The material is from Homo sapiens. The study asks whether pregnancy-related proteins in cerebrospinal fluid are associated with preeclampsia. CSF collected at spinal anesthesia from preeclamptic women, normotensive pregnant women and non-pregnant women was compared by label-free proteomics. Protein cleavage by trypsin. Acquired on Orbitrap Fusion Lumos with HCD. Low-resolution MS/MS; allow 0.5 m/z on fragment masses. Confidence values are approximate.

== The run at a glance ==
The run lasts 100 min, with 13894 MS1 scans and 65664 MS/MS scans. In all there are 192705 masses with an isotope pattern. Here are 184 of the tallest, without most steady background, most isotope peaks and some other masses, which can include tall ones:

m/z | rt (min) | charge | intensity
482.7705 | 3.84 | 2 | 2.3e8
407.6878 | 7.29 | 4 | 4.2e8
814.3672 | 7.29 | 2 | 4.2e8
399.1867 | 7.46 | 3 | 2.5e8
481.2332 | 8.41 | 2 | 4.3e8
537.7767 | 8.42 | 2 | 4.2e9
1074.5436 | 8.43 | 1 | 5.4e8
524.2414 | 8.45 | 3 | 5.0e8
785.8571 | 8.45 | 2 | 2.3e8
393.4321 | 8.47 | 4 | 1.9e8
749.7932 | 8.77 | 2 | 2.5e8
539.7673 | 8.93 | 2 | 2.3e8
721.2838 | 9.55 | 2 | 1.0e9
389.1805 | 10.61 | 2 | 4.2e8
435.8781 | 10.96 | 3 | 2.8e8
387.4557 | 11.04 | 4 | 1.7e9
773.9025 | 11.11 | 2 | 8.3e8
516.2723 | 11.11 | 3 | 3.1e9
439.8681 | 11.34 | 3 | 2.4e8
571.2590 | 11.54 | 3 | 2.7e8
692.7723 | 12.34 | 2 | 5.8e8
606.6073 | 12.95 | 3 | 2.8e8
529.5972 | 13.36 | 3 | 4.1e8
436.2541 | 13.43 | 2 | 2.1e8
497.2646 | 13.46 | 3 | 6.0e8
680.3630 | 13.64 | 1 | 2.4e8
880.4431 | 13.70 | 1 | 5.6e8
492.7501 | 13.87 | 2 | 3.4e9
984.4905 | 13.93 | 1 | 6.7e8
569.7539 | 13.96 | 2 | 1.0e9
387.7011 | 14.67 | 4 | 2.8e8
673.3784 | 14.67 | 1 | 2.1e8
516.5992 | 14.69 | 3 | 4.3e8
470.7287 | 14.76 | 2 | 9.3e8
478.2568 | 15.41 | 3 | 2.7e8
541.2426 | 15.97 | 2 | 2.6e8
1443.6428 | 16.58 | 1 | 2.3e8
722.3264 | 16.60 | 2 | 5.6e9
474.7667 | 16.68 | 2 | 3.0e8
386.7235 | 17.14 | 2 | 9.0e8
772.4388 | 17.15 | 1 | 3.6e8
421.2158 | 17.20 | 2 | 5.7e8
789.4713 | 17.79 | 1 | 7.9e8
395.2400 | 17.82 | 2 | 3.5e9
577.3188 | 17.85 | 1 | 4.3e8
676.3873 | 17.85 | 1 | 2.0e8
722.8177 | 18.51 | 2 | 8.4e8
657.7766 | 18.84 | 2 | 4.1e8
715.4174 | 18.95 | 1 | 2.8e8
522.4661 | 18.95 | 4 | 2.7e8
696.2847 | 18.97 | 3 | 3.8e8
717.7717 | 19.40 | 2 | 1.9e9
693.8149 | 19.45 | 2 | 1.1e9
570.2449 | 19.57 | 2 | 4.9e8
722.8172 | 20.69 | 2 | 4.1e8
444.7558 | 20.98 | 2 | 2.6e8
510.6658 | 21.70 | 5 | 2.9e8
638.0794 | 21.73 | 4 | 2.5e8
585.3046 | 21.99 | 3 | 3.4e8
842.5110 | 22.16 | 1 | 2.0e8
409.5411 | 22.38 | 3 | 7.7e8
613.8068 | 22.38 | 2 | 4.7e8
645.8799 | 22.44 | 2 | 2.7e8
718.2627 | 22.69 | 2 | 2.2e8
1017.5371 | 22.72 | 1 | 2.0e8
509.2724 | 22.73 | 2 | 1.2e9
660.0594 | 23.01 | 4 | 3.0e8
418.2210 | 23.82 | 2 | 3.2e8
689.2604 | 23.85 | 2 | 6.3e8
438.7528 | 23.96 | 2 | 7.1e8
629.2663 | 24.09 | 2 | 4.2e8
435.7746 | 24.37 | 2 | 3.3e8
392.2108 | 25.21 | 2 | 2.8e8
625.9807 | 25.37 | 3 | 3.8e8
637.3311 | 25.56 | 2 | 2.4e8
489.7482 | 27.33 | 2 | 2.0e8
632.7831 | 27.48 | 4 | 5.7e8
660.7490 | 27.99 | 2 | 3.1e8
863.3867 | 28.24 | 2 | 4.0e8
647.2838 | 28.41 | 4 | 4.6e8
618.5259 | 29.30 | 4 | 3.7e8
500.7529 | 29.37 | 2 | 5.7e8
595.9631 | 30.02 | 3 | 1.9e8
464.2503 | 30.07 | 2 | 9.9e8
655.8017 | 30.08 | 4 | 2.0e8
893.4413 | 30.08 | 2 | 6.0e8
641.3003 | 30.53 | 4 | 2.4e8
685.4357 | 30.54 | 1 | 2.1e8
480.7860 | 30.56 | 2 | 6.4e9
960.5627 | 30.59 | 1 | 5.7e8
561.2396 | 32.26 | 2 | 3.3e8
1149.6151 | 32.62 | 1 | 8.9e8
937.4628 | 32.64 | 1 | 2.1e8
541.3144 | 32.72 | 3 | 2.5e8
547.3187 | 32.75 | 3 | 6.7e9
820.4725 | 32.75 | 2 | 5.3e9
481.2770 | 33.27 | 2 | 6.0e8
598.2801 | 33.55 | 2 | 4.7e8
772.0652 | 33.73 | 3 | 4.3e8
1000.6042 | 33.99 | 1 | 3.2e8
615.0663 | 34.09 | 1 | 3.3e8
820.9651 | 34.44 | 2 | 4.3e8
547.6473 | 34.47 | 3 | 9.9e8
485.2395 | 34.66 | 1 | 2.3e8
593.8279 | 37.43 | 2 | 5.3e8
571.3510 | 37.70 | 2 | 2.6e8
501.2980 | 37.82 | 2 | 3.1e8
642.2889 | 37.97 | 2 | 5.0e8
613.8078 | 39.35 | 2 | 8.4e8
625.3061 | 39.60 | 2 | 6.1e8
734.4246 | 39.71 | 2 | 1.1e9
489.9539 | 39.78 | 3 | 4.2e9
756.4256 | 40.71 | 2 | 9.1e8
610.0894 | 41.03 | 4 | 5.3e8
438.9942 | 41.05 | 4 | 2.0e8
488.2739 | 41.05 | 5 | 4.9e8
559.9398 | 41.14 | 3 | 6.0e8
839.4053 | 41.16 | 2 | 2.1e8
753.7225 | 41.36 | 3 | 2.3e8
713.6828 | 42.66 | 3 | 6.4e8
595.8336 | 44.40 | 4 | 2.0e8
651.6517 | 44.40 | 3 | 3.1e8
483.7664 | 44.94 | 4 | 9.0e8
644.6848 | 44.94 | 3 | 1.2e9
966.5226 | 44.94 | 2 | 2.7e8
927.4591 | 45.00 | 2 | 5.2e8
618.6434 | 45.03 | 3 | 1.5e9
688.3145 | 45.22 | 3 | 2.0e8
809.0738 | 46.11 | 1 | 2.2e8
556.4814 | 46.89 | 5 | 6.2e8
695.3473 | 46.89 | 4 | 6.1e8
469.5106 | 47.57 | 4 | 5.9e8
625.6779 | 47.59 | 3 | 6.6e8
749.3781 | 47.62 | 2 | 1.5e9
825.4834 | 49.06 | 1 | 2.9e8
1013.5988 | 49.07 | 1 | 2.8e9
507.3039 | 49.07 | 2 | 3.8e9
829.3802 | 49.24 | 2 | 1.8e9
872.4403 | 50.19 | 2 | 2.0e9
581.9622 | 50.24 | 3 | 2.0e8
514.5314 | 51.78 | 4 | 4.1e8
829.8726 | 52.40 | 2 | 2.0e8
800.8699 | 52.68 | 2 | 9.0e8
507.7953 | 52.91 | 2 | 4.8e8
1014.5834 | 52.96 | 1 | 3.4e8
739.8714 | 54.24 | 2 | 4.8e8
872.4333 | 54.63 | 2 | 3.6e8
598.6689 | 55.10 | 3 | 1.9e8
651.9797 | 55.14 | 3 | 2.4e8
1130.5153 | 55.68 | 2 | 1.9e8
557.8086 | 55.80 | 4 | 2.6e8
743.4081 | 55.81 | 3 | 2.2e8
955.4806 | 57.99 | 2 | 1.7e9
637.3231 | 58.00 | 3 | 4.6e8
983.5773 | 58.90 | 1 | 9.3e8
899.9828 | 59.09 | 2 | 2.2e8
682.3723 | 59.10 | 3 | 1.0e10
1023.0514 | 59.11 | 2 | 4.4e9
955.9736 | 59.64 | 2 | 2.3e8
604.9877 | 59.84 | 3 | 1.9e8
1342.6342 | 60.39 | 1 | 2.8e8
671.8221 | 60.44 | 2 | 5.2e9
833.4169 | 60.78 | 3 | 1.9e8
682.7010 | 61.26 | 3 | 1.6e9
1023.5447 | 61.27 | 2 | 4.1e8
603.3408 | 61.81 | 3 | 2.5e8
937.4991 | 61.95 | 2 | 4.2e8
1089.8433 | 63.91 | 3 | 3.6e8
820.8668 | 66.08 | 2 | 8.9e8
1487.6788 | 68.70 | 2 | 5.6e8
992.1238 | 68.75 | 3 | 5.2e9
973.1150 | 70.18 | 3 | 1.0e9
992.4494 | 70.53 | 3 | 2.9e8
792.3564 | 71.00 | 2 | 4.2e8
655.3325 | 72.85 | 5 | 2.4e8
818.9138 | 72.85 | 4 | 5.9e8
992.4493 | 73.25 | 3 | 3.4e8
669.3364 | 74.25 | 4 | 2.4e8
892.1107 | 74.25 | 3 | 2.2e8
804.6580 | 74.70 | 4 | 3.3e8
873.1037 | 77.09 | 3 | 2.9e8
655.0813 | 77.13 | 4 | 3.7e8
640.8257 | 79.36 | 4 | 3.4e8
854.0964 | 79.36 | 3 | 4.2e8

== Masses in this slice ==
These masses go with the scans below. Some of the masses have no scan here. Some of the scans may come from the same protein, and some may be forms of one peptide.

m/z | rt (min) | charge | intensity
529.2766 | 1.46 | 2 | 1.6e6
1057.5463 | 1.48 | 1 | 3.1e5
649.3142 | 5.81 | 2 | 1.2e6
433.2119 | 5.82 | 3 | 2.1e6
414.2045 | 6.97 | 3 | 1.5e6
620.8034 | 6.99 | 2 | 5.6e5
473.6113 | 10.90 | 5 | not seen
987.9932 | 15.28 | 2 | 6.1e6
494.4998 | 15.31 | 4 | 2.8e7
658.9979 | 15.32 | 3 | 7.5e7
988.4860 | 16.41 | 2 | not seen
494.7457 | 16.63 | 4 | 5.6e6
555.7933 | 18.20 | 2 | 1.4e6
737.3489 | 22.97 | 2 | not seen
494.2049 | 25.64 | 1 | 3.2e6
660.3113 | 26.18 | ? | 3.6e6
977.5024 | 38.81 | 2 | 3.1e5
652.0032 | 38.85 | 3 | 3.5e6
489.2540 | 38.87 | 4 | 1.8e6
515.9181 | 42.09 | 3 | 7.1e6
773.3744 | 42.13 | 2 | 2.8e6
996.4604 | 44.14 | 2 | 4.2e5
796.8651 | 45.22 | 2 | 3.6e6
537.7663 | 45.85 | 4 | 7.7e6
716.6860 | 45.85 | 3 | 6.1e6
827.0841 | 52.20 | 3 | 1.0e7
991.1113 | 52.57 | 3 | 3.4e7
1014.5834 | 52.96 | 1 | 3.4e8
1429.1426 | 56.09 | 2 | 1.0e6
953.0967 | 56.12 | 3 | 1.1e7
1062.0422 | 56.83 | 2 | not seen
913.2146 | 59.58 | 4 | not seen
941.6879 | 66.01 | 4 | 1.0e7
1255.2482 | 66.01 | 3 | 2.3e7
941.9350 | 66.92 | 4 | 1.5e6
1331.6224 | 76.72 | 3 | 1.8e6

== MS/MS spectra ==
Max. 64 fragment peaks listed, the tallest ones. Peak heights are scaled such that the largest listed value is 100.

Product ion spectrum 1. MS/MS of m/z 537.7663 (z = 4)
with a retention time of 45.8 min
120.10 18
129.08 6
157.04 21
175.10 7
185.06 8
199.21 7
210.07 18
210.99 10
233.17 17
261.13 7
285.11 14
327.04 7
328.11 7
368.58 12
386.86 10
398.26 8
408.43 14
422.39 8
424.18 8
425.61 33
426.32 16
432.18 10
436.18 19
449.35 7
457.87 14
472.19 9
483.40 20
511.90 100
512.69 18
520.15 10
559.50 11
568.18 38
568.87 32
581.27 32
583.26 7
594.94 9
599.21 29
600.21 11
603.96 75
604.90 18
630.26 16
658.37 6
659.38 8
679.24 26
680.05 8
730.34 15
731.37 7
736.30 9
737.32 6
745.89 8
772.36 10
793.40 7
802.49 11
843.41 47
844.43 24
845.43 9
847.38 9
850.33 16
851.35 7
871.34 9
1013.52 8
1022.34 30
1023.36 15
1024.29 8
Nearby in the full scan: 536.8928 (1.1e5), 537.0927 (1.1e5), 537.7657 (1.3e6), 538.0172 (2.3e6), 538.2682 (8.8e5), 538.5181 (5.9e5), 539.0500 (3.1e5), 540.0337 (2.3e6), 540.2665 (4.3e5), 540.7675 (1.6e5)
Best match: IFFHLNAVALGDGGHYTC(+57.02)R (99%)
Peak assignments:
ion	m/z
F immonium	120.10
y1-H2O	157.04
y1	175.10
a2	233.17
b2	261.13
b6^2	386.86
b7^2	422.39
y7^2	425.61
y3	436.18
y8^2	483.40
y9^2	511.90
y10^2	568.18
y16^3	581.27
b11-H2O^2	583.26
y4	599.21
y4 13C	600.21
y11^2	603.96
y17^3 or a5	630.26
b5	658.37
y18^3	679.24
y5	736.30
y14^2	745.89
b6	772.36
y15^2	802.49
b7	843.41
b7 13C	844.43
y7	850.33
y7 13C	851.35
y16^2	871.34
b9	1013.52
y9	1022.34
y9 13C	1023.36

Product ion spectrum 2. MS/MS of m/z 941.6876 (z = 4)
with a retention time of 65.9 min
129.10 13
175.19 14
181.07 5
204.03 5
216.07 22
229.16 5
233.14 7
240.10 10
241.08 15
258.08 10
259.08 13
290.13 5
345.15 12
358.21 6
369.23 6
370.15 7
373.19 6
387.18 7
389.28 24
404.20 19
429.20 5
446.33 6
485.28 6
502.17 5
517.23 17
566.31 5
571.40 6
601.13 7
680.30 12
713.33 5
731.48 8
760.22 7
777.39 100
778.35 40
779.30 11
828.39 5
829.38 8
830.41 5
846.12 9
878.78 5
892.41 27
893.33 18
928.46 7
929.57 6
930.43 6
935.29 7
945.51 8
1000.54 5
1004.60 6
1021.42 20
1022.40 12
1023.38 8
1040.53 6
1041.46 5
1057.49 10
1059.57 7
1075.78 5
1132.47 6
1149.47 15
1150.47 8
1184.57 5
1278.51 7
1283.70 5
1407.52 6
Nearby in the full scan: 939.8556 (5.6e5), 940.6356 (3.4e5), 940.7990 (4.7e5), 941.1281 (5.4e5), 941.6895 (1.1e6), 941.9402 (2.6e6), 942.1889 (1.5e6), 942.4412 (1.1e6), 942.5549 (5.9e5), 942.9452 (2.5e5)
Best match: SQETGDLDVGGLQETDKIIEVEEEQEDPYLNDR (99%)
Peak assignments:
ion	m/z
y1	175.19
b2	216.07
y4^2	259.08
y2	290.13
b3	345.15
y3-NH3	387.18
y6^2	389.28
y3	404.20
b4-NH3	429.20
y4	517.23
b6-NH3	601.13
y5	680.30
b7-H2O	713.33
y6	777.39
y6 13C	778.35
b8-H2O	828.39
b8-NH3	829.38
y7	892.41
y7 13C	893.33
b9-NH3	928.46
b9	945.51
b19^2	1000.54
y8	1021.42
y8 13C	1022.40
b11	1059.57
y9-NH3	1132.47
y9	1149.47
y9 13C	1150.47
y10	1278.51
y11	1407.52

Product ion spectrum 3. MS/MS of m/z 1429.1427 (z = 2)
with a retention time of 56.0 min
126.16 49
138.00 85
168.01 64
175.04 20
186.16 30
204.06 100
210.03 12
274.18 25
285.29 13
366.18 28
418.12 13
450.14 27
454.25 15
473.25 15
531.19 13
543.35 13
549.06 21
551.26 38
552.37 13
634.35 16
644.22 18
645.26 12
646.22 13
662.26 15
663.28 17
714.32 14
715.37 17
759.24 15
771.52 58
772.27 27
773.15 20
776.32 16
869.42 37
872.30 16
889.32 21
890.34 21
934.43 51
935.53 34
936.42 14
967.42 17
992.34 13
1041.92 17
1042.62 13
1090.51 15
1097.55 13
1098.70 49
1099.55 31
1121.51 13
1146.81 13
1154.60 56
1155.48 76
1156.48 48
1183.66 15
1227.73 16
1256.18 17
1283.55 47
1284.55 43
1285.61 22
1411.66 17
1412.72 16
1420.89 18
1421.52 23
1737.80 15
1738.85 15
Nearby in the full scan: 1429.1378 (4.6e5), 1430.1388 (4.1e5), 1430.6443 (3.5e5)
Best match: LCMGSGLNLCEPNNKEGYYGYTGAFR (99%)
Peak assignments:
ion	m/z
y1	175.04
y4	450.14
b6-H2O	531.19
b6	549.06
y5	551.26
y5 13C	552.37
a7	634.35
b7-H2O	644.22
b7	662.26
y6	714.32
b8-NH3	759.24
y7	771.52
b8	776.32
b9-NH3	872.30
b9	889.32
y8	934.43
y8 13C	935.53
b10	992.34
y9	1097.55
y19^2	1098.70
b11	1121.51
y10	1154.60
y20^2	1155.48
y21^2	1183.66
y11	1283.55
y11 13C	1284.55
y12	1411.66
y12 13C	1412.72

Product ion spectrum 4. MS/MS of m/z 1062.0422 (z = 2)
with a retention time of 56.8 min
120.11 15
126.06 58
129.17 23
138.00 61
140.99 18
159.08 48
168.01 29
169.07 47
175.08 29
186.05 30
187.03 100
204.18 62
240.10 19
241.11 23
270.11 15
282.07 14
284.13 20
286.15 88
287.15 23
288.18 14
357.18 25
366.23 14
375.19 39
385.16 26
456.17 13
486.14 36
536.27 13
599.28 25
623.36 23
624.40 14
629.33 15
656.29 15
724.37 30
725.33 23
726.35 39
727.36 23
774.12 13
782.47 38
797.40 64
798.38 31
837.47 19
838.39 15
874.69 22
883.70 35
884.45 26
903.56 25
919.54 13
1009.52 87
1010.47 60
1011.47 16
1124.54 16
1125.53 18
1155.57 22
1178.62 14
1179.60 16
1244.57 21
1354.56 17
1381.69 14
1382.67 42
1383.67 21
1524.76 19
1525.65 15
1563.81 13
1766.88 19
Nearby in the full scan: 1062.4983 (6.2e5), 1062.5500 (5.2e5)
Best match: TSPAIESTPEGTPQ(+0.98)PAGGRLR (70%)
Peak assignments:
ion	m/z
y1	175.08
y2-H2O	270.11
b3	286.15
y2	288.18
b4	357.18
b6	599.28
y6	629.33
y7	726.35
y7 13C	727.36
y8-H2O	837.47
b9	884.45
y18^2	919.54
y15	1524.76
y15 13C	1525.65
y17	1766.88

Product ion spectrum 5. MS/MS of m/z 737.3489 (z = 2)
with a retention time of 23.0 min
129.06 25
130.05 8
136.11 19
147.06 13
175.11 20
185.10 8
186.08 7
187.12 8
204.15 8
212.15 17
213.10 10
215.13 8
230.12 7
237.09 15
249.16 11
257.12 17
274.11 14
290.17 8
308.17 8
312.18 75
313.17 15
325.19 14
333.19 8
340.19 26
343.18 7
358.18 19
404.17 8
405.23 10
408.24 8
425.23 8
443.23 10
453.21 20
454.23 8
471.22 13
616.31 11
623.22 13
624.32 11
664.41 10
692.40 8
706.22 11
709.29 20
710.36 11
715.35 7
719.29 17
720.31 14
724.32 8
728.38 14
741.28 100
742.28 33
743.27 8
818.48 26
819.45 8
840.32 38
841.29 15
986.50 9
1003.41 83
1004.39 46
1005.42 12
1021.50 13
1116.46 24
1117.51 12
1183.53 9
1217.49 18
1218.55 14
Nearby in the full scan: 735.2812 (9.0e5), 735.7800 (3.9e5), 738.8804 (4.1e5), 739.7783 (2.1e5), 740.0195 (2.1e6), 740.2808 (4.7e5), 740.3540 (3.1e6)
Best match: GAQTLYVPNCDHR (99%)
Peak assignments:
ion	m/z
b2	129.06
Y immonium	136.11
y1	175.11
b3	257.12
y2	312.18
b4-H2O	340.19
b4	358.18
a5	443.23
b5-H2O	453.21
b5	471.22
b6-H2O	616.31
b7-H2O	715.35
prec-H2O^2	728.38
y6	741.28
y6 13C	742.28
y7	840.32
y7 13C	841.29
y8	1003.41
y8 13C	1004.39
y9	1116.46
y9 13C	1117.51
y10	1217.49
y10 13C	1218.55

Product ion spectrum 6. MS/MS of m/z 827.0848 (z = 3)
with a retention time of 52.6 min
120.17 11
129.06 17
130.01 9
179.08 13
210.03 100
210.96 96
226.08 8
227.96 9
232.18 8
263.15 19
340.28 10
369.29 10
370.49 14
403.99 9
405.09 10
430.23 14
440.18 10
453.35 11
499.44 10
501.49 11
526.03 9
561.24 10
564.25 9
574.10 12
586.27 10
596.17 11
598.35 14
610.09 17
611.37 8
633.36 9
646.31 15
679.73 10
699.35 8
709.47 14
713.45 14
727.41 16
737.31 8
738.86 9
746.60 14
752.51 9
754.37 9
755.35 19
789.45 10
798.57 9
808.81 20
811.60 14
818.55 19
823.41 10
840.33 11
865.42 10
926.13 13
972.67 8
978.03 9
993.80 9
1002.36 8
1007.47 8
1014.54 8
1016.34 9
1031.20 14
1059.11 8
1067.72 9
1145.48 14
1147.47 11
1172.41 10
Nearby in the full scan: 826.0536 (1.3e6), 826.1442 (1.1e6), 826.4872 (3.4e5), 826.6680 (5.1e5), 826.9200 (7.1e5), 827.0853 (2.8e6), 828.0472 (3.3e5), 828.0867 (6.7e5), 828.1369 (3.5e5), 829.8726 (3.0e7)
Best match: GPRGETGPAGRPGEVGPPGPPGPAGEK as its M+1 isotope (60%)
Peak assignments:
ion	m/z
y1-H2O	129.06
b13^2	596.17
b6	598.35
b16^2	738.86
y8 or b8	752.51
b9	823.41

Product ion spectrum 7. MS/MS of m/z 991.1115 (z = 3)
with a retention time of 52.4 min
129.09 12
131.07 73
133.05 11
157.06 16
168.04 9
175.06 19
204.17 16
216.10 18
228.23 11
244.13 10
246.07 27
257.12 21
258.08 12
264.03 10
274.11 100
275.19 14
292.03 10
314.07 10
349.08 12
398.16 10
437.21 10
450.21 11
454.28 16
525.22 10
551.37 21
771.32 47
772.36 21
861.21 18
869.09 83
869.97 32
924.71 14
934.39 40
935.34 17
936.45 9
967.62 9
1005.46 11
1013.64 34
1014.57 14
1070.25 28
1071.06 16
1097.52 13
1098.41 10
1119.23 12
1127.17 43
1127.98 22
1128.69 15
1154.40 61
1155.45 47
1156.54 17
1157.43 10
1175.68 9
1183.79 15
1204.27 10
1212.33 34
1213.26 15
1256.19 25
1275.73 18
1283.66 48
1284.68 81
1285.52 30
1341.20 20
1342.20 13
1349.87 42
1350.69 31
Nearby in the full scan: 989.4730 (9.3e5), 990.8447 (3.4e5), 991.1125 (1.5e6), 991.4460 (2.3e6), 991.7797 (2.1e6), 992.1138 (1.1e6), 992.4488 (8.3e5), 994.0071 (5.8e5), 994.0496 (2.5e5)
Compared with scan 3, the neutral mass is about 114.04 Da heavier. Shared peaks include that scan's y1, y4, y5, y7, y8, y9, y10 and y11. Moved by the same mass, divided by the ion's charge: scan 3's y20^2 to 1212.33 (y21^2 here).
Best match: LC(+57.02)MGSGLNLC(+57.02)EPNNKEGYYGYTGAFR (99%)
Peak assignments:
ion	m/z
y1-H2O	157.06
y1	175.06
a2	246.07
b2	274.11
y4	450.21
y5	551.37
y7	771.32
y7 13C	772.36
y15^2	869.09
y8	934.39
y8 13C	935.34
y17^2	1013.64
y18^2	1070.25
y9	1097.52
y9 13C	1098.41
y19^2	1127.17
y10	1154.40
y10 13C	1155.45
y20^2	1183.79
y21^2	1212.33
y11	1283.66
y24^2	1349.87

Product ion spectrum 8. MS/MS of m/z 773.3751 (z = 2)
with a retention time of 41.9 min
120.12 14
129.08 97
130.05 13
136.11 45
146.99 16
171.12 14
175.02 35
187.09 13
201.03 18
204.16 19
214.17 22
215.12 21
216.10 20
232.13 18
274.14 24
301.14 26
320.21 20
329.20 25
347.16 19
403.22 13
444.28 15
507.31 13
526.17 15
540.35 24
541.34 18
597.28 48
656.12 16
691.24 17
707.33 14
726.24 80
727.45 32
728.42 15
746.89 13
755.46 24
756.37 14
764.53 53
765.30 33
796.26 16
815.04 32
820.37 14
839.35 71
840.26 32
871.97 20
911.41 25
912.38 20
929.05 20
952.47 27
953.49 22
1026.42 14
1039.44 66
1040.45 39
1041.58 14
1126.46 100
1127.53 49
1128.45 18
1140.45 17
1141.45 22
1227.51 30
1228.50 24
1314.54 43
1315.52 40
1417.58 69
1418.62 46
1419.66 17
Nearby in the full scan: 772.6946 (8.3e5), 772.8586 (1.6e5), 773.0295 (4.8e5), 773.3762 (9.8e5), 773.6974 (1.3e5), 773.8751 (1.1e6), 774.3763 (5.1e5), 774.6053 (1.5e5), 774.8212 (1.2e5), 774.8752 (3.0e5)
Best match: KCSTSSLLEACTFR (99%)
Peak assignments:
ion	m/z
F immonium	120.12
y1	175.02
a2	204.16
b2-H2O	214.17
b2	232.13
b3-H2O	301.14
b4-NH3	403.22
y4	526.17
y5	597.28
b7	707.33
y6	726.24
prec-H2O^2	764.53
b8	820.37
y7	839.35
y7 13C	840.26
y8	952.47
y9	1039.44
y9 13C	1040.45
y10	1126.46
y10 13C	1127.53
y11	1227.51
y11 13C	1228.50
y12	1314.54
y12 13C	1315.52
y13	1417.58
y13 13C	1418.62

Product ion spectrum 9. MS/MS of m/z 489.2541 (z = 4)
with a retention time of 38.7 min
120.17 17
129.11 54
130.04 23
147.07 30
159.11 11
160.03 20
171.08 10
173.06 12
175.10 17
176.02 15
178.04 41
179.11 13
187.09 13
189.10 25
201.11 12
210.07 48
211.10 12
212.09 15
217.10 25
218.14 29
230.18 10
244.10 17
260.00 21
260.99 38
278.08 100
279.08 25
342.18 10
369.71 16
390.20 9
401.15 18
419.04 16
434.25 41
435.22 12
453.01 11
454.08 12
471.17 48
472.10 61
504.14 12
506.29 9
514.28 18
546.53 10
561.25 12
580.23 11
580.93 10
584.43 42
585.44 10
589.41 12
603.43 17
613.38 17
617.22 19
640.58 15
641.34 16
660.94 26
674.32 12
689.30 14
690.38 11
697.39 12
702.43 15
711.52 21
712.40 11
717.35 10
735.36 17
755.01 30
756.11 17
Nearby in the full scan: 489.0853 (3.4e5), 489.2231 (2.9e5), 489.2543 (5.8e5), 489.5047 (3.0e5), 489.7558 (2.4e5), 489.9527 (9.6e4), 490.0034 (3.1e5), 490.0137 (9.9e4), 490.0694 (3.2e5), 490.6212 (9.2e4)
Best match: SETKDLLFRDDTVCLAK (99%)
Peak assignments:
ion	m/z
F immonium	120.17
y1-H2O	129.11
y1	147.07
a2	189.10
b2	217.10
y2	218.14
y4	434.25
y4 13C	435.22
b5	561.25
y10^2	584.43
b10^2 or b16^3	603.43
b11^2	660.94
b6	674.32
y12^2	697.39
b12^2	711.52
y13^2	755.01

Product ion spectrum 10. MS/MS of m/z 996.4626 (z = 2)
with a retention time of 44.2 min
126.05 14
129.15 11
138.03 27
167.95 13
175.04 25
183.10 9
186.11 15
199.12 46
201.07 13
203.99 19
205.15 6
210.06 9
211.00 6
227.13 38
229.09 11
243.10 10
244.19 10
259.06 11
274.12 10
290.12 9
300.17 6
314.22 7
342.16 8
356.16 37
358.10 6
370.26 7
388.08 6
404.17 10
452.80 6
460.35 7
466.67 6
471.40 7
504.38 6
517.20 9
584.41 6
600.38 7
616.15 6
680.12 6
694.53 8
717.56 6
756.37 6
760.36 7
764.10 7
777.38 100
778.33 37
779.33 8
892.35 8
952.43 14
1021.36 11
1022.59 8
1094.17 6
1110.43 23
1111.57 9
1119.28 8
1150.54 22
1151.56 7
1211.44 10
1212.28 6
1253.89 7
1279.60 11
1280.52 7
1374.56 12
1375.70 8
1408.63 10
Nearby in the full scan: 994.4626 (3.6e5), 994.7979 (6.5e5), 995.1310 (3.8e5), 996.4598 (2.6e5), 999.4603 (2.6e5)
Relative to scan 2, this peptide measures about 1771.81 Da lighter. The peaks in common include that scan's y1, y2, y3, y4, y6, y7 and y8.
Best match: IIEVEEEQ(+0.98)EDPYLNDR (95%)
Peak assignments:
ion	m/z
y1	175.04
a2	199.12
b2	227.13
y2	290.12
b3	356.16
y3	404.17
y4	517.20
b5	584.41
y6	777.38
y6 13C	778.33
y7	892.35
y8	1021.36
y9	1150.54
y9 13C	1151.56
y10	1279.60
y10 13C	1280.52
y11	1408.63

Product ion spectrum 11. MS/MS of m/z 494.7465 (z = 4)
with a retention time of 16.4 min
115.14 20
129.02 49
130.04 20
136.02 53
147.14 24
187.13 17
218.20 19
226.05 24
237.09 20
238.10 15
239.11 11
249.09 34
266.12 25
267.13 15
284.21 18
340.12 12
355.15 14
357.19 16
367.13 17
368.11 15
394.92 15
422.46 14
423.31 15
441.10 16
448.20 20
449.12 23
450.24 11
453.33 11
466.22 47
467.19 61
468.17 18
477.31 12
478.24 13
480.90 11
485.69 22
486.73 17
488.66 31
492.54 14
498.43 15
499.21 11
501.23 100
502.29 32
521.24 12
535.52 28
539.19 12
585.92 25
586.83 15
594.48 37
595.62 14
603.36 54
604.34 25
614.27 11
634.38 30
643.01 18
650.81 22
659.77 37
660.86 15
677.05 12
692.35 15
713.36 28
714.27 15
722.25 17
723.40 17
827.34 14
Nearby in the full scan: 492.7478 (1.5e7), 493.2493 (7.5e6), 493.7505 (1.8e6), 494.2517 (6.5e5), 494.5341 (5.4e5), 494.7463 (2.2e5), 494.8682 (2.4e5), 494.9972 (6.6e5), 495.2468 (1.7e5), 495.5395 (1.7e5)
Best match: HQTVPQ(+0.98)NTGGKNPDPWAK (45%); HQ(+0.98)TVPQNTGGKNPDPWAK (35%); HQTVPQN(+0.98)TGGKNPDPWAK (10%)
The peaks do not settle the modification site.
Peak assignments, assuming the first:
ion	m/z
y1-H2O	129.02
y1	147.14
y2	218.20
b2-NH3	249.09
b2	266.12
y6^2 or y10^3	357.19
b3	367.13
b4-H2O	448.20
b4	466.22
y4	501.23
y4 13C	502.29
y10^2	535.52
y11^2	585.92
y12^2	643.01
b6	692.35
y6	713.36
y6 13C	714.27
y7	827.34

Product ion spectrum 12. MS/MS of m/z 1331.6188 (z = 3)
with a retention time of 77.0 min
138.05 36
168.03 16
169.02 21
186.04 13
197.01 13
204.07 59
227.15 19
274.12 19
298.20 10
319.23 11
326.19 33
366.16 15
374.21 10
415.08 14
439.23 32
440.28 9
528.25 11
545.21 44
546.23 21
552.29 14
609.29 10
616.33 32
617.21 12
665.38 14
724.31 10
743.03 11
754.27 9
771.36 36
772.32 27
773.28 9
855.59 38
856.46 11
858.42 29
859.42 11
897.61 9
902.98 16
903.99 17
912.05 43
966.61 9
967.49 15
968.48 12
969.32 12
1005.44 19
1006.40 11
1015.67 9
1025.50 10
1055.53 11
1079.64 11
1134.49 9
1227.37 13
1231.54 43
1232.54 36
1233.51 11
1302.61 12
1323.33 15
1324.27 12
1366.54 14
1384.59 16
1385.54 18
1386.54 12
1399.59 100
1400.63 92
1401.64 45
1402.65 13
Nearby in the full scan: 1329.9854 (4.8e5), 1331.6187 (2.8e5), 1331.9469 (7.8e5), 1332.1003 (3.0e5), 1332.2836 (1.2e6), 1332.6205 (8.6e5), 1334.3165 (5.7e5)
Best match: LHDNQ(+0.98)N(+0.98)GWSGDSAPVELILSDETLPAPEFSPEPESGR (50%); LHDN(+0.98)QN(+0.98)GWSGDSAPVELILSDETLPAPEFSPEPESGR (40%)
The peaks do not settle the modification site.
Peak assignments, assuming the first:
ion	m/z
y3	319.23
b3	366.16
y5	545.21
y5 13C	546.23
b5	609.29
y11^2	616.33
b6	724.31
y7	771.36
b16^2	855.59
y8	858.42
y8 13C	859.42
b17^2	912.05
b8	967.49
y9	1005.44
y9 13C	1006.40
y10	1134.49
y11	1231.54
y11 13C	1232.54
y12	1302.61
b13-H2O	1366.54
b13	1384.59
y13	1399.59
y13 13C	1400.63

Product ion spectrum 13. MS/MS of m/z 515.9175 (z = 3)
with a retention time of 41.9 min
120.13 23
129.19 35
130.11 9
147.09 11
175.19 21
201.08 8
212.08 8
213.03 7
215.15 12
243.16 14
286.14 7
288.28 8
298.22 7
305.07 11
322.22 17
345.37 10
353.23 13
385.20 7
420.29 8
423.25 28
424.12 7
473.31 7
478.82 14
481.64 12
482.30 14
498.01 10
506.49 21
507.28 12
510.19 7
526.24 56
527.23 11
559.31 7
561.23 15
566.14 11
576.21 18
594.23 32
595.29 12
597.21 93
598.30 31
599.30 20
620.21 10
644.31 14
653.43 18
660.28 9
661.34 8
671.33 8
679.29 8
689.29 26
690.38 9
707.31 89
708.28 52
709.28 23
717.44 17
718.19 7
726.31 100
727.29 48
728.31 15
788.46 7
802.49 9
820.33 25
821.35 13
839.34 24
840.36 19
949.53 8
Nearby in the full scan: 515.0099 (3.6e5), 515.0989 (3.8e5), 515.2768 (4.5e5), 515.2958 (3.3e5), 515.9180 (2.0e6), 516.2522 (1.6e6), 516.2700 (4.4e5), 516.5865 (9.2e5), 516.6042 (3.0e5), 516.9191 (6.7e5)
Same neutral mass as scan 8, at another charge and at about the same time. Shared peaks include that scan's b7, b8, y1, y4, y5, y6 and y7.
Best match: KCSTSSLLEACTFR (99%)
Peak assignments:
ion	m/z
F immonium	120.13
y1	175.19
y3^2	212.08
y2	322.22
b7-H2O^2	345.37
y3	423.25
y3 13C	424.12
y4	526.24
y4 13C	527.23
b6-H2O	576.21
b6	594.23
b6 13C	595.29
y5	597.21
y5 13C	598.30
b7-H2O	689.29
b7-H2O 13C	690.38
b7	707.31
b7 13C	708.28
y6	726.31
y6 13C	727.29
b8	820.33
b8 13C	821.35
y7	839.34
b9	949.53

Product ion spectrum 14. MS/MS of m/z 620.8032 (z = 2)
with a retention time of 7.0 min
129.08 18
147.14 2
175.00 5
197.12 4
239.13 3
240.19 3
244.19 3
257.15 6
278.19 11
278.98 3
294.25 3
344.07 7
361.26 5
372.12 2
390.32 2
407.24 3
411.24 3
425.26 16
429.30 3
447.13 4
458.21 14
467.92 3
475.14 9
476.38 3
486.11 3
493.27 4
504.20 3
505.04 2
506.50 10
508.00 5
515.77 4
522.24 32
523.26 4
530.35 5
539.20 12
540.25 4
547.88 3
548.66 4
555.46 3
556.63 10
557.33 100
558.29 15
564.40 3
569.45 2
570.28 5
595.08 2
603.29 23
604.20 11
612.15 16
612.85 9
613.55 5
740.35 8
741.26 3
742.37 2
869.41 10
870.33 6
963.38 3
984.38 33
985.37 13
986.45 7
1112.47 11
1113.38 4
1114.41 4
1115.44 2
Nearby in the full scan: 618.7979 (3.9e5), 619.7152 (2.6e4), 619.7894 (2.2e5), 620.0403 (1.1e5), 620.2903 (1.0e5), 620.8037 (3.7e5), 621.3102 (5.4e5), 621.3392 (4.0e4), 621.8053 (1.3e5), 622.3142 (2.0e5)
Best match: KKDEGLYECR (99%)
Peak assignments:
ion	m/z
y1	175.00
b2-H2O	239.13
b2-NH3	240.19
b2	257.15
y2	278.19
b3	372.12
y3	407.24
y9^2	556.63
b5	558.29
y4	570.28
y6	740.35
y6 13C	741.26
y7	869.41
y7 13C	870.33
b8	963.38
y8	984.38
y8 13C	985.37
y9	1112.47
y9 13C	1113.38

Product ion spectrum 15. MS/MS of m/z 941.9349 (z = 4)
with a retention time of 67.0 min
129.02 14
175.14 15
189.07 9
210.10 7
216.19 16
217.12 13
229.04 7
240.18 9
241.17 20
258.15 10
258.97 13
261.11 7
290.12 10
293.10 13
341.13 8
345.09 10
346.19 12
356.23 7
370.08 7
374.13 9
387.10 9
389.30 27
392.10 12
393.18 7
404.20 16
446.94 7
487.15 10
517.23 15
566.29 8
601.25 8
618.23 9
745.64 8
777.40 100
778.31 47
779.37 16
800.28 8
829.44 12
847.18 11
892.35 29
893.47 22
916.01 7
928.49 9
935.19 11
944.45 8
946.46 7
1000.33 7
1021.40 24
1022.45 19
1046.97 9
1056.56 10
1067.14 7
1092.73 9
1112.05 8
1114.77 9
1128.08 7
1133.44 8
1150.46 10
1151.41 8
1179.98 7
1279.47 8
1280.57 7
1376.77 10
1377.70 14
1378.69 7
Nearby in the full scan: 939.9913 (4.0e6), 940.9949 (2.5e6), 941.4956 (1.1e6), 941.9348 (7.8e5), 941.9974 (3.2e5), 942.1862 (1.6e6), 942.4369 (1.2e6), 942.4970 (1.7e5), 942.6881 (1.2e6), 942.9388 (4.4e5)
Relative to scan 2, the neutral mass is about 0.99 Da heavier. Recurring here: that scan's y1, y2, y3, y4, y6, y6^2, y7 and y8.
Best match: SQETGDLDVGGLQETDKIIEVEEEQ(+0.98)EDPYLNDR (60%); SQ(+0.98)ETGDLDVGGLQETDKIIEVEEEQEDPYLNDR (30%)
The peaks do not settle the modification site.
Peak assignments, assuming the first:
ion	m/z
y1	175.14
b2	216.19
y2	290.12
y5^2	341.13
b3	345.09
y3-NH3	387.10
y6^2	389.30
y3	404.20
y7^2	446.94
y4	517.23
b6-NH3	601.25
b6	618.23
y6	777.40
y6 13C	778.31
y7	892.35
y8	1021.40
y8 13C	1022.45
b21^2	1114.77
y9-NH3	1133.44
y9	1150.46
y9 13C	1151.41
y10	1279.47
y10 13C	1280.57

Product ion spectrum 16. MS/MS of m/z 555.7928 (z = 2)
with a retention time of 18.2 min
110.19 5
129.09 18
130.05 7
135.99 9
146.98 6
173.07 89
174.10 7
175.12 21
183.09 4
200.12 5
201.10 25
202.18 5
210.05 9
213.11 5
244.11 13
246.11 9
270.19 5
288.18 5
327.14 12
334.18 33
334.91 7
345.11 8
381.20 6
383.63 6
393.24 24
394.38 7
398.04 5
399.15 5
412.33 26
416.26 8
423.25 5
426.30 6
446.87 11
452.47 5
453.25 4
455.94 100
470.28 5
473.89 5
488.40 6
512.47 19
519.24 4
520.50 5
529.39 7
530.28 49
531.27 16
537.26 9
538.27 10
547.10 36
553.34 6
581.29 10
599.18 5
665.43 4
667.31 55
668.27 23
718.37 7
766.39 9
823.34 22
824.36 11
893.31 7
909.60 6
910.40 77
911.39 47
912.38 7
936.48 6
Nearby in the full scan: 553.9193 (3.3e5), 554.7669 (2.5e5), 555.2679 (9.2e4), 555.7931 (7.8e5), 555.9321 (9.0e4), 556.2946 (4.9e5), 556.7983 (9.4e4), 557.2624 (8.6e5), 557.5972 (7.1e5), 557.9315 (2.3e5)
Best match: EASHRNQLR (99%)
Peak assignments:
ion	m/z
H immonium	110.19
a2	173.07
y1	175.12
b2-H2O	183.09
b2	201.10
y3-NH3	399.15
y6^2 or b7^2	412.33
y3	416.26
y7-H2O^2	446.87
y7^2	455.94
y4	530.28
y4 13C	531.27
prec-H2O^2	547.10
a5	553.34
b5	581.29
b7	823.34
b7 13C	824.36
y7	910.40
y7 13C	911.39
b8	936.48

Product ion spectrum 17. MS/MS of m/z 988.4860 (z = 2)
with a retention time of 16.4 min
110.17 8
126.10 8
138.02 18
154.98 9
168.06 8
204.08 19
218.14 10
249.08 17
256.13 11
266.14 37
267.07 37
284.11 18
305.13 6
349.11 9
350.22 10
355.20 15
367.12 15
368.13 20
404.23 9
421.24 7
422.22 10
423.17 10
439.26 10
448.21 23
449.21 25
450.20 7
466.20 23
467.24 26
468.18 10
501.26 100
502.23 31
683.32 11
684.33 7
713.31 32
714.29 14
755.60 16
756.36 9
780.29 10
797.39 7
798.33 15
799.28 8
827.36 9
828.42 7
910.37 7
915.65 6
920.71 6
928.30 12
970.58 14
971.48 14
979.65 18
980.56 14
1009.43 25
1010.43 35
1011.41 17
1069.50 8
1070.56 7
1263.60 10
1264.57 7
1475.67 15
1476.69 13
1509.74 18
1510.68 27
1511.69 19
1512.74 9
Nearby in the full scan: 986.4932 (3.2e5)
Best match: HQTVPQ(+0.98)NTGGKNPDPWAK (40%); HQTVPQNTGGKN(+0.98)PDPWAK (25%); HQTVPQN(+0.98)TGGKNPDPWAK (15%); HQ(+0.98)TVPQNTGGKNPDPWAK (15%)
The peaks do not settle the modification site.
Peak assignments, assuming the first:
ion	m/z
y2	218.14
b2-NH3	249.08
b2	266.14
b3-H2O	349.11
b3-NH3	350.22
b3	367.12
y3	404.23
b4-H2O	448.21
b4-NH3	449.21
b4-NH3 13C	450.20
b4	466.20
y4	501.26
y4 13C	502.23
y6	713.31
y6 13C	714.29
y7	827.36
b17^2	915.65
prec-H2O^2	979.65
y10	1069.50
b12	1263.60
b12 13C	1264.57
b14	1475.67
b14 13C	1476.69
y14	1510.68
y14 13C	1511.69

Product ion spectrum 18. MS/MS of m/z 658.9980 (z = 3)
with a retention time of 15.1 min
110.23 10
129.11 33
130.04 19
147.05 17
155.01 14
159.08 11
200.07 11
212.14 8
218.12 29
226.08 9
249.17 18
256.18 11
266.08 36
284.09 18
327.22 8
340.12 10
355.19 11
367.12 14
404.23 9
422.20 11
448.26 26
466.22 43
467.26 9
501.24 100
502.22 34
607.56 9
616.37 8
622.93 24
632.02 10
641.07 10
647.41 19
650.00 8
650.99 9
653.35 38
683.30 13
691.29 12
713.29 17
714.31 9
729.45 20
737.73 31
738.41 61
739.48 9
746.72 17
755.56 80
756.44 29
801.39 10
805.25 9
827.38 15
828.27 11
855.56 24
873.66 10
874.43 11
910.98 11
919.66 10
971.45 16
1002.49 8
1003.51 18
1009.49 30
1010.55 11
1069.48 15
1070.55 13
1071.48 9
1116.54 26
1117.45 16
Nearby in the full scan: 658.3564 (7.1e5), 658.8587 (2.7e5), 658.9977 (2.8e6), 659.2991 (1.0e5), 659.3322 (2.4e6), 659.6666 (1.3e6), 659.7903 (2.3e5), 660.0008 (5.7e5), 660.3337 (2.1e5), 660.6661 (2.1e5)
Best match: HQTVPQNTGGKNPDPWAK (99%)
Peak assignments:
ion	m/z
y1-H2O	129.11
y1	147.05
W immonium	159.08
y2-H2O	200.07
y2	218.12
b2	266.08
b3	367.12
y3	404.23
b4	466.22
b4 13C	467.26
y4	501.24
y4 13C	502.22
y5	616.37
b12-H2O^2	622.93
b12^2	632.02
prec-H2O^3	653.35
b6	691.29
y6	713.29
y6 13C	714.31
b14^2	737.73
y14^2	755.56
b7 or y15^2	805.25
y7	827.38
y16^2	855.56
y17^2	919.66
b10-H2O	1002.49
y10	1069.48

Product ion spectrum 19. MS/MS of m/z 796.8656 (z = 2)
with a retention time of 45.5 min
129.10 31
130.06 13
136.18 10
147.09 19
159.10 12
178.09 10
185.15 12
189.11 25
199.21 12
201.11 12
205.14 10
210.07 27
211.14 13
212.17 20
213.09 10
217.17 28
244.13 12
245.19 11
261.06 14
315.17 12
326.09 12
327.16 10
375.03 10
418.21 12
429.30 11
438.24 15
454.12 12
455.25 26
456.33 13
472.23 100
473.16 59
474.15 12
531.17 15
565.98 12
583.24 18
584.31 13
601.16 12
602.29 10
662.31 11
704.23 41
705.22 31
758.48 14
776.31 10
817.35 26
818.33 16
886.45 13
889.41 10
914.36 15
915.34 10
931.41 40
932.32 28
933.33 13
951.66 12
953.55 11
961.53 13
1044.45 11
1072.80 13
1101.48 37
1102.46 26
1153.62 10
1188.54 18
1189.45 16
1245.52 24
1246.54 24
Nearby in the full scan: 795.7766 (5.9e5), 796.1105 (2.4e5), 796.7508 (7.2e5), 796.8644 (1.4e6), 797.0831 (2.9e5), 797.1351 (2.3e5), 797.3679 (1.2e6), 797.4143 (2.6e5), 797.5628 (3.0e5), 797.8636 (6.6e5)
Compared with scan 3, the neutral mass is about 1264.55 Da lighter. Recurring here: that scan's b7, b8 and b9. Shifted by that mass: scan 3's y12 to 147.09 (y1 here).
Best match: LCMGSGLNLCEPNNK (99%)
Peak assignments:
ion	m/z
y1-H2O	129.10
y1	147.09
a2	189.11
b2	217.17
y2-NH3	244.13
y2	261.06
y3	375.03
y4-H2O	454.12
y4-NH3	455.25
y4	472.23
b6-H2O	531.17
y5-H2O	583.24
y5	601.16
b7	662.31
y6	704.23
b8	776.31
y7	817.35
y7 13C	818.33
b9	889.41
y8-NH3	914.36
y8-NH3 13C	915.34
y8	931.41
y8 13C	932.32
y9	1044.45
y10	1101.48
y10 13C	1102.46
y11	1188.54
y11 13C	1189.45
y12	1245.52

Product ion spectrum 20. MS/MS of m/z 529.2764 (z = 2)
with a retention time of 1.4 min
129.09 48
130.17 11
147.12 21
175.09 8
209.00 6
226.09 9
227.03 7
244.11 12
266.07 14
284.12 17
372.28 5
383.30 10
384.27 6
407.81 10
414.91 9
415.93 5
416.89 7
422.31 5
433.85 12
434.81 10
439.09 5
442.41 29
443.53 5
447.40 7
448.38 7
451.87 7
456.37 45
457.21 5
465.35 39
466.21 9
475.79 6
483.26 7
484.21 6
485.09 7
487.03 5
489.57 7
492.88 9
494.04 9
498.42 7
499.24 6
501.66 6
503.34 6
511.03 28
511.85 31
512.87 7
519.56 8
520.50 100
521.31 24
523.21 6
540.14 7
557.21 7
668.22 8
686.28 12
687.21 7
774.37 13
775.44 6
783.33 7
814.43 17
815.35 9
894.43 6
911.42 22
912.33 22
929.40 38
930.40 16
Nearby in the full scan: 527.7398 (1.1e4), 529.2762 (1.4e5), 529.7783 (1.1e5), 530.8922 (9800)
Best match: KDKEACVHK (99%)
Peak assignments:
ion	m/z
y1-H2O	129.09
y1	147.12
b2-H2O	226.09
b2	244.11
y2-H2O	266.07
y2	284.12
b3	372.28
y3	383.30
y7^2	407.81
b8^2 or y8-H2O^2	456.37
y8^2	465.35
b4-H2O	483.26
prec-H2O^2	520.50
y5	557.21
y6-H2O	668.22
y6	686.28
y6 13C	687.21
b7	774.37
b7 13C	775.44
y7	814.43
y7 13C	815.35
b8-NH3	894.43
b8	911.42
y8-NH3	912.33
y8	929.40
y8 13C	930.40

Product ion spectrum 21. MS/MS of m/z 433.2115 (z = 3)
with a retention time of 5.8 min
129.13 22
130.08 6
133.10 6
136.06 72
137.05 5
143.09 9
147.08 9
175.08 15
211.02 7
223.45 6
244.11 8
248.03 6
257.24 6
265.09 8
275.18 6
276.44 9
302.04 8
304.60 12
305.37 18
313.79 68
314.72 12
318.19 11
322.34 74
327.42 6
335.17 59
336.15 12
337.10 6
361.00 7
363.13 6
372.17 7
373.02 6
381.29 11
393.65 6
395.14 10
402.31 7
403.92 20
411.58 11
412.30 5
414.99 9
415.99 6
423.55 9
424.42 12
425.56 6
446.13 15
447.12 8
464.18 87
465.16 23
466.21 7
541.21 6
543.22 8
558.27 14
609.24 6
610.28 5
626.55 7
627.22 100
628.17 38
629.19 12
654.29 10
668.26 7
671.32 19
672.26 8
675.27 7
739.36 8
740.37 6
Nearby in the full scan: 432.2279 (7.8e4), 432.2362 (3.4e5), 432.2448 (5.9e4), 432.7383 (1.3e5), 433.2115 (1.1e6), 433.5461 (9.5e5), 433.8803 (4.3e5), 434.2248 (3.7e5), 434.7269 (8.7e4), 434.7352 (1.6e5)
Against scan 14, the neutral mass is about 57.02 Da heavier. Shared peaks include scan 14's b2, b3, b5 and y1. Shifted by that mass: scan 14's y2 to 335.17, y3 to 464.18, y4 to 627.22.
Best match: KKDEGLYEC(+57.02)R (99%)
Peak assignments:
ion	m/z
b2^2	129.13
Y immonium	136.06
y1	175.08
b2	257.24
y2	335.17
b3	372.17
y3-H2O	446.13
y3	464.18
y3 13C	465.16
b5-NH3	541.21
b5	558.27
y4-H2O	609.24
y4	627.22
y4 13C	628.17
b6-NH3	654.29
b6	671.32
b6 13C	672.26

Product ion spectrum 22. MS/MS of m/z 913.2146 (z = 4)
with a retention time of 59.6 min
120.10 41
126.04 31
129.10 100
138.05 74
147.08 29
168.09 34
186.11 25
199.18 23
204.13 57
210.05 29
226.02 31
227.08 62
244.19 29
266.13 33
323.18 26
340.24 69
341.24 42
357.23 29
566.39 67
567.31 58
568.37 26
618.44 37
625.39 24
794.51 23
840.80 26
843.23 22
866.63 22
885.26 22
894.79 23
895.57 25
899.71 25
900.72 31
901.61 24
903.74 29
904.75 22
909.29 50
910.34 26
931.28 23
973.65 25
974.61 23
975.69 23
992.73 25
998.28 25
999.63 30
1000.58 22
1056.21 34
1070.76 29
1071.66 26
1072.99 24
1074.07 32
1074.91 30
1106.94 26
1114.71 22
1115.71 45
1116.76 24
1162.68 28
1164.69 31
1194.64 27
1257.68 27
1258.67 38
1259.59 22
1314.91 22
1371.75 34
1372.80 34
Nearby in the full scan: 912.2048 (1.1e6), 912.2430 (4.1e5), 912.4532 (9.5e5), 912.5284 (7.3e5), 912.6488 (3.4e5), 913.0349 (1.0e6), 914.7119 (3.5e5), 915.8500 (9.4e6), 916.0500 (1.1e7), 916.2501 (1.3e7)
Best match: ILEHSDVDQDTALAGAQGFTGC(+57.02)LSAVQLSHVAPLK as its M+1 isotope (90%)
Peak assignments:
ion	m/z
F immonium	120.10
y1-H2O	129.10
y1	147.08
a2	199.18
b2	227.08
y3	357.23
y12^2	625.39
b7	794.51
b8	909.29
b8 13C	910.34
y9	992.73
y22^2	1106.94
y11	1162.68

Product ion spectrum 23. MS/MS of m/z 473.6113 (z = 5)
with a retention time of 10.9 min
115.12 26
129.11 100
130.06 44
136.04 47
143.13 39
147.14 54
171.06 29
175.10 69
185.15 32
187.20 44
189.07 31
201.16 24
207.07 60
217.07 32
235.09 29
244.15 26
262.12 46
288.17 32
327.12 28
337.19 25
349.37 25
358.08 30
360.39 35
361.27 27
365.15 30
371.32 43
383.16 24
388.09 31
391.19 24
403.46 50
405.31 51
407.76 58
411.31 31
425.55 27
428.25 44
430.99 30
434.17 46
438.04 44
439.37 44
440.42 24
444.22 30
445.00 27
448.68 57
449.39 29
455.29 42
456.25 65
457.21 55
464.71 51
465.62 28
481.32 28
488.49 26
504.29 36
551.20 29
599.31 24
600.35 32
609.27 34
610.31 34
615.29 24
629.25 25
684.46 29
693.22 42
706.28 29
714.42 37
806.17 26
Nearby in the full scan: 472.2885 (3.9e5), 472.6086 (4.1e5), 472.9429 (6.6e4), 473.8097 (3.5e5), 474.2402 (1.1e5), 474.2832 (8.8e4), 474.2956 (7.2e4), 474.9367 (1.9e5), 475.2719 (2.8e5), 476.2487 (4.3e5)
Best match: GKDSYETSQ(+0.98)LDDQSAETHSHK (35%); GKDSYETSQLDDQ(+0.98)SAETHSHK (25%); GKDSYETSQLDDQSAETHSHK as its M+1 isotope (15%)
Peak assignments, assuming the first:
ion	m/z
y1-H2O	129.11
Y immonium	136.04
y1	147.14
y3	371.32
b4	388.09
b7^2	391.19
b5	551.20
y5	609.27
y12^2	684.46

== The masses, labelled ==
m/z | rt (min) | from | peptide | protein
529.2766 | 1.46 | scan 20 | KDKEACVHK | TF
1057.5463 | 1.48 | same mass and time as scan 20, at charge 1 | KDKEACVHK | TF
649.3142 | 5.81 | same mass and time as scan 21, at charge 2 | KKDEGLYEC(+57.02)R | VSTM2A
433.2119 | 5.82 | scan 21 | KKDEGLYEC(+57.02)R | VSTM2A
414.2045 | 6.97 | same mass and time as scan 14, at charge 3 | KKDEGLYECR | VSTM2A
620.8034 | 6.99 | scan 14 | KKDEGLYECR | VSTM2A
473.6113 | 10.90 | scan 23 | GKDSYETSQ(+0.98)LDDQSAETHSHK (only a guess) | SPP1, if the peptide is right
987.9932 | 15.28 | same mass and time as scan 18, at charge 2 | HQTVPQNTGGKNPDPWAK | TF
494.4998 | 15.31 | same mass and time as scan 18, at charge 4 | HQTVPQNTGGKNPDPWAK | TF
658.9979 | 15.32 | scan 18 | HQTVPQNTGGKNPDPWAK | TF
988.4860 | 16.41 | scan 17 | HQTVPQ(+0.98)NTGGKNPDPWAK (site uncertain) | TF
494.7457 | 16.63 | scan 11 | HQTVPQ(+0.98)NTGGKNPDPWAK (site uncertain) | TF
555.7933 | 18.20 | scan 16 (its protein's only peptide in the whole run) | EASHRNQLR | LIN37 (rests on one peptide)
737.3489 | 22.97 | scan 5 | GAQTLYVPNCDHR | IGFBP6
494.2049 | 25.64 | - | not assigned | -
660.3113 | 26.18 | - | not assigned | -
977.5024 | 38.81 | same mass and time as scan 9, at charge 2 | SETKDLLFRDDTVCLAK | TF
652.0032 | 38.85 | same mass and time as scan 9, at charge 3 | SETKDLLFRDDTVCLAK | TF
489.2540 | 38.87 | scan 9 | SETKDLLFRDDTVCLAK | TF
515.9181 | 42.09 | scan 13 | KCSTSSLLEACTFR | TF
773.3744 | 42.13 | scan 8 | KCSTSSLLEACTFR | TF
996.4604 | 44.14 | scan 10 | IIEVEEEQ(+0.98)EDPYLNDR | FBLN1
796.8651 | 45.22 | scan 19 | LCMGSGLNLCEPNNK | TF
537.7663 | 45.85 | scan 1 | IFFHLNAVALGDGGHYTC(+57.02)R | A1BG
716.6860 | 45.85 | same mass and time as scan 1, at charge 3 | IFFHLNAVALGDGGHYTC(+57.02)R | A1BG
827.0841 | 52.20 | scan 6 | GPRGETGPAGRPGEVGPPGPPGPAGEK as its M+1 isotope (uncertain) | COL1A1, if the peptide is right
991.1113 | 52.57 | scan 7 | LC(+57.02)MGSGLNLC(+57.02)EPNNKEGYYGYTGAFR | TF
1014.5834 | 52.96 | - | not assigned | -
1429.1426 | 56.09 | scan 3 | LCMGSGLNLCEPNNKEGYYGYTGAFR | TF
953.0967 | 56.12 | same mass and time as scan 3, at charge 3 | LCMGSGLNLCEPNNKEGYYGYTGAFR | TF
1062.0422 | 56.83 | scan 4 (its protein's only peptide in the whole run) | TSPAIESTPEGTPQ(+0.98)PAGGRLR (uncertain) | IPMK, if the peptide is right (rests on one peptide)
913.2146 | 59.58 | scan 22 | ILEHSDVDQDTALAGAQGFTGC(+57.02)LSAVQLSHVAPLK as its M+1 isotope | CNTNAP4
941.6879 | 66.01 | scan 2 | SQETGDLDVGGLQETDKIIEVEEEQEDPYLNDR | FBLN1
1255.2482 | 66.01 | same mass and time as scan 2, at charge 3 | SQETGDLDVGGLQETDKIIEVEEEQEDPYLNDR | FBLN1
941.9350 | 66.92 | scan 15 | SQETGDLDVGGLQETDKIIEVEEEQ(+0.98)EDPYLNDR (site uncertain) | FBLN1
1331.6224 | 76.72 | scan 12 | LHDNQ(+0.98)N(+0.98)GWSGDSAPVELILSDETLPAPEFSPEPESGR (site uncertain) | A1BG

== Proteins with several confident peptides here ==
- Scans 1 and 12: 2 peptides of Alpha-1B-glycoprotein (A1BG, P04217). These scans cover residues 262-280 and 283-319 of its 495 residues.
- Scans 2, 10 and 15: 2 peptides of Fibulin-1 (FBLN1, P23142). These scans cover residues 147-179 of its 703 residues.
- Scans 3, 7, 8, 9, 11, 13, 17, 18, 19 and 20: 6 peptides of Serotransferrin (TF, P02787). These scans cover residues 516-541, 554-571, 610-618, 643-659 and 683-696 of its 698 residues.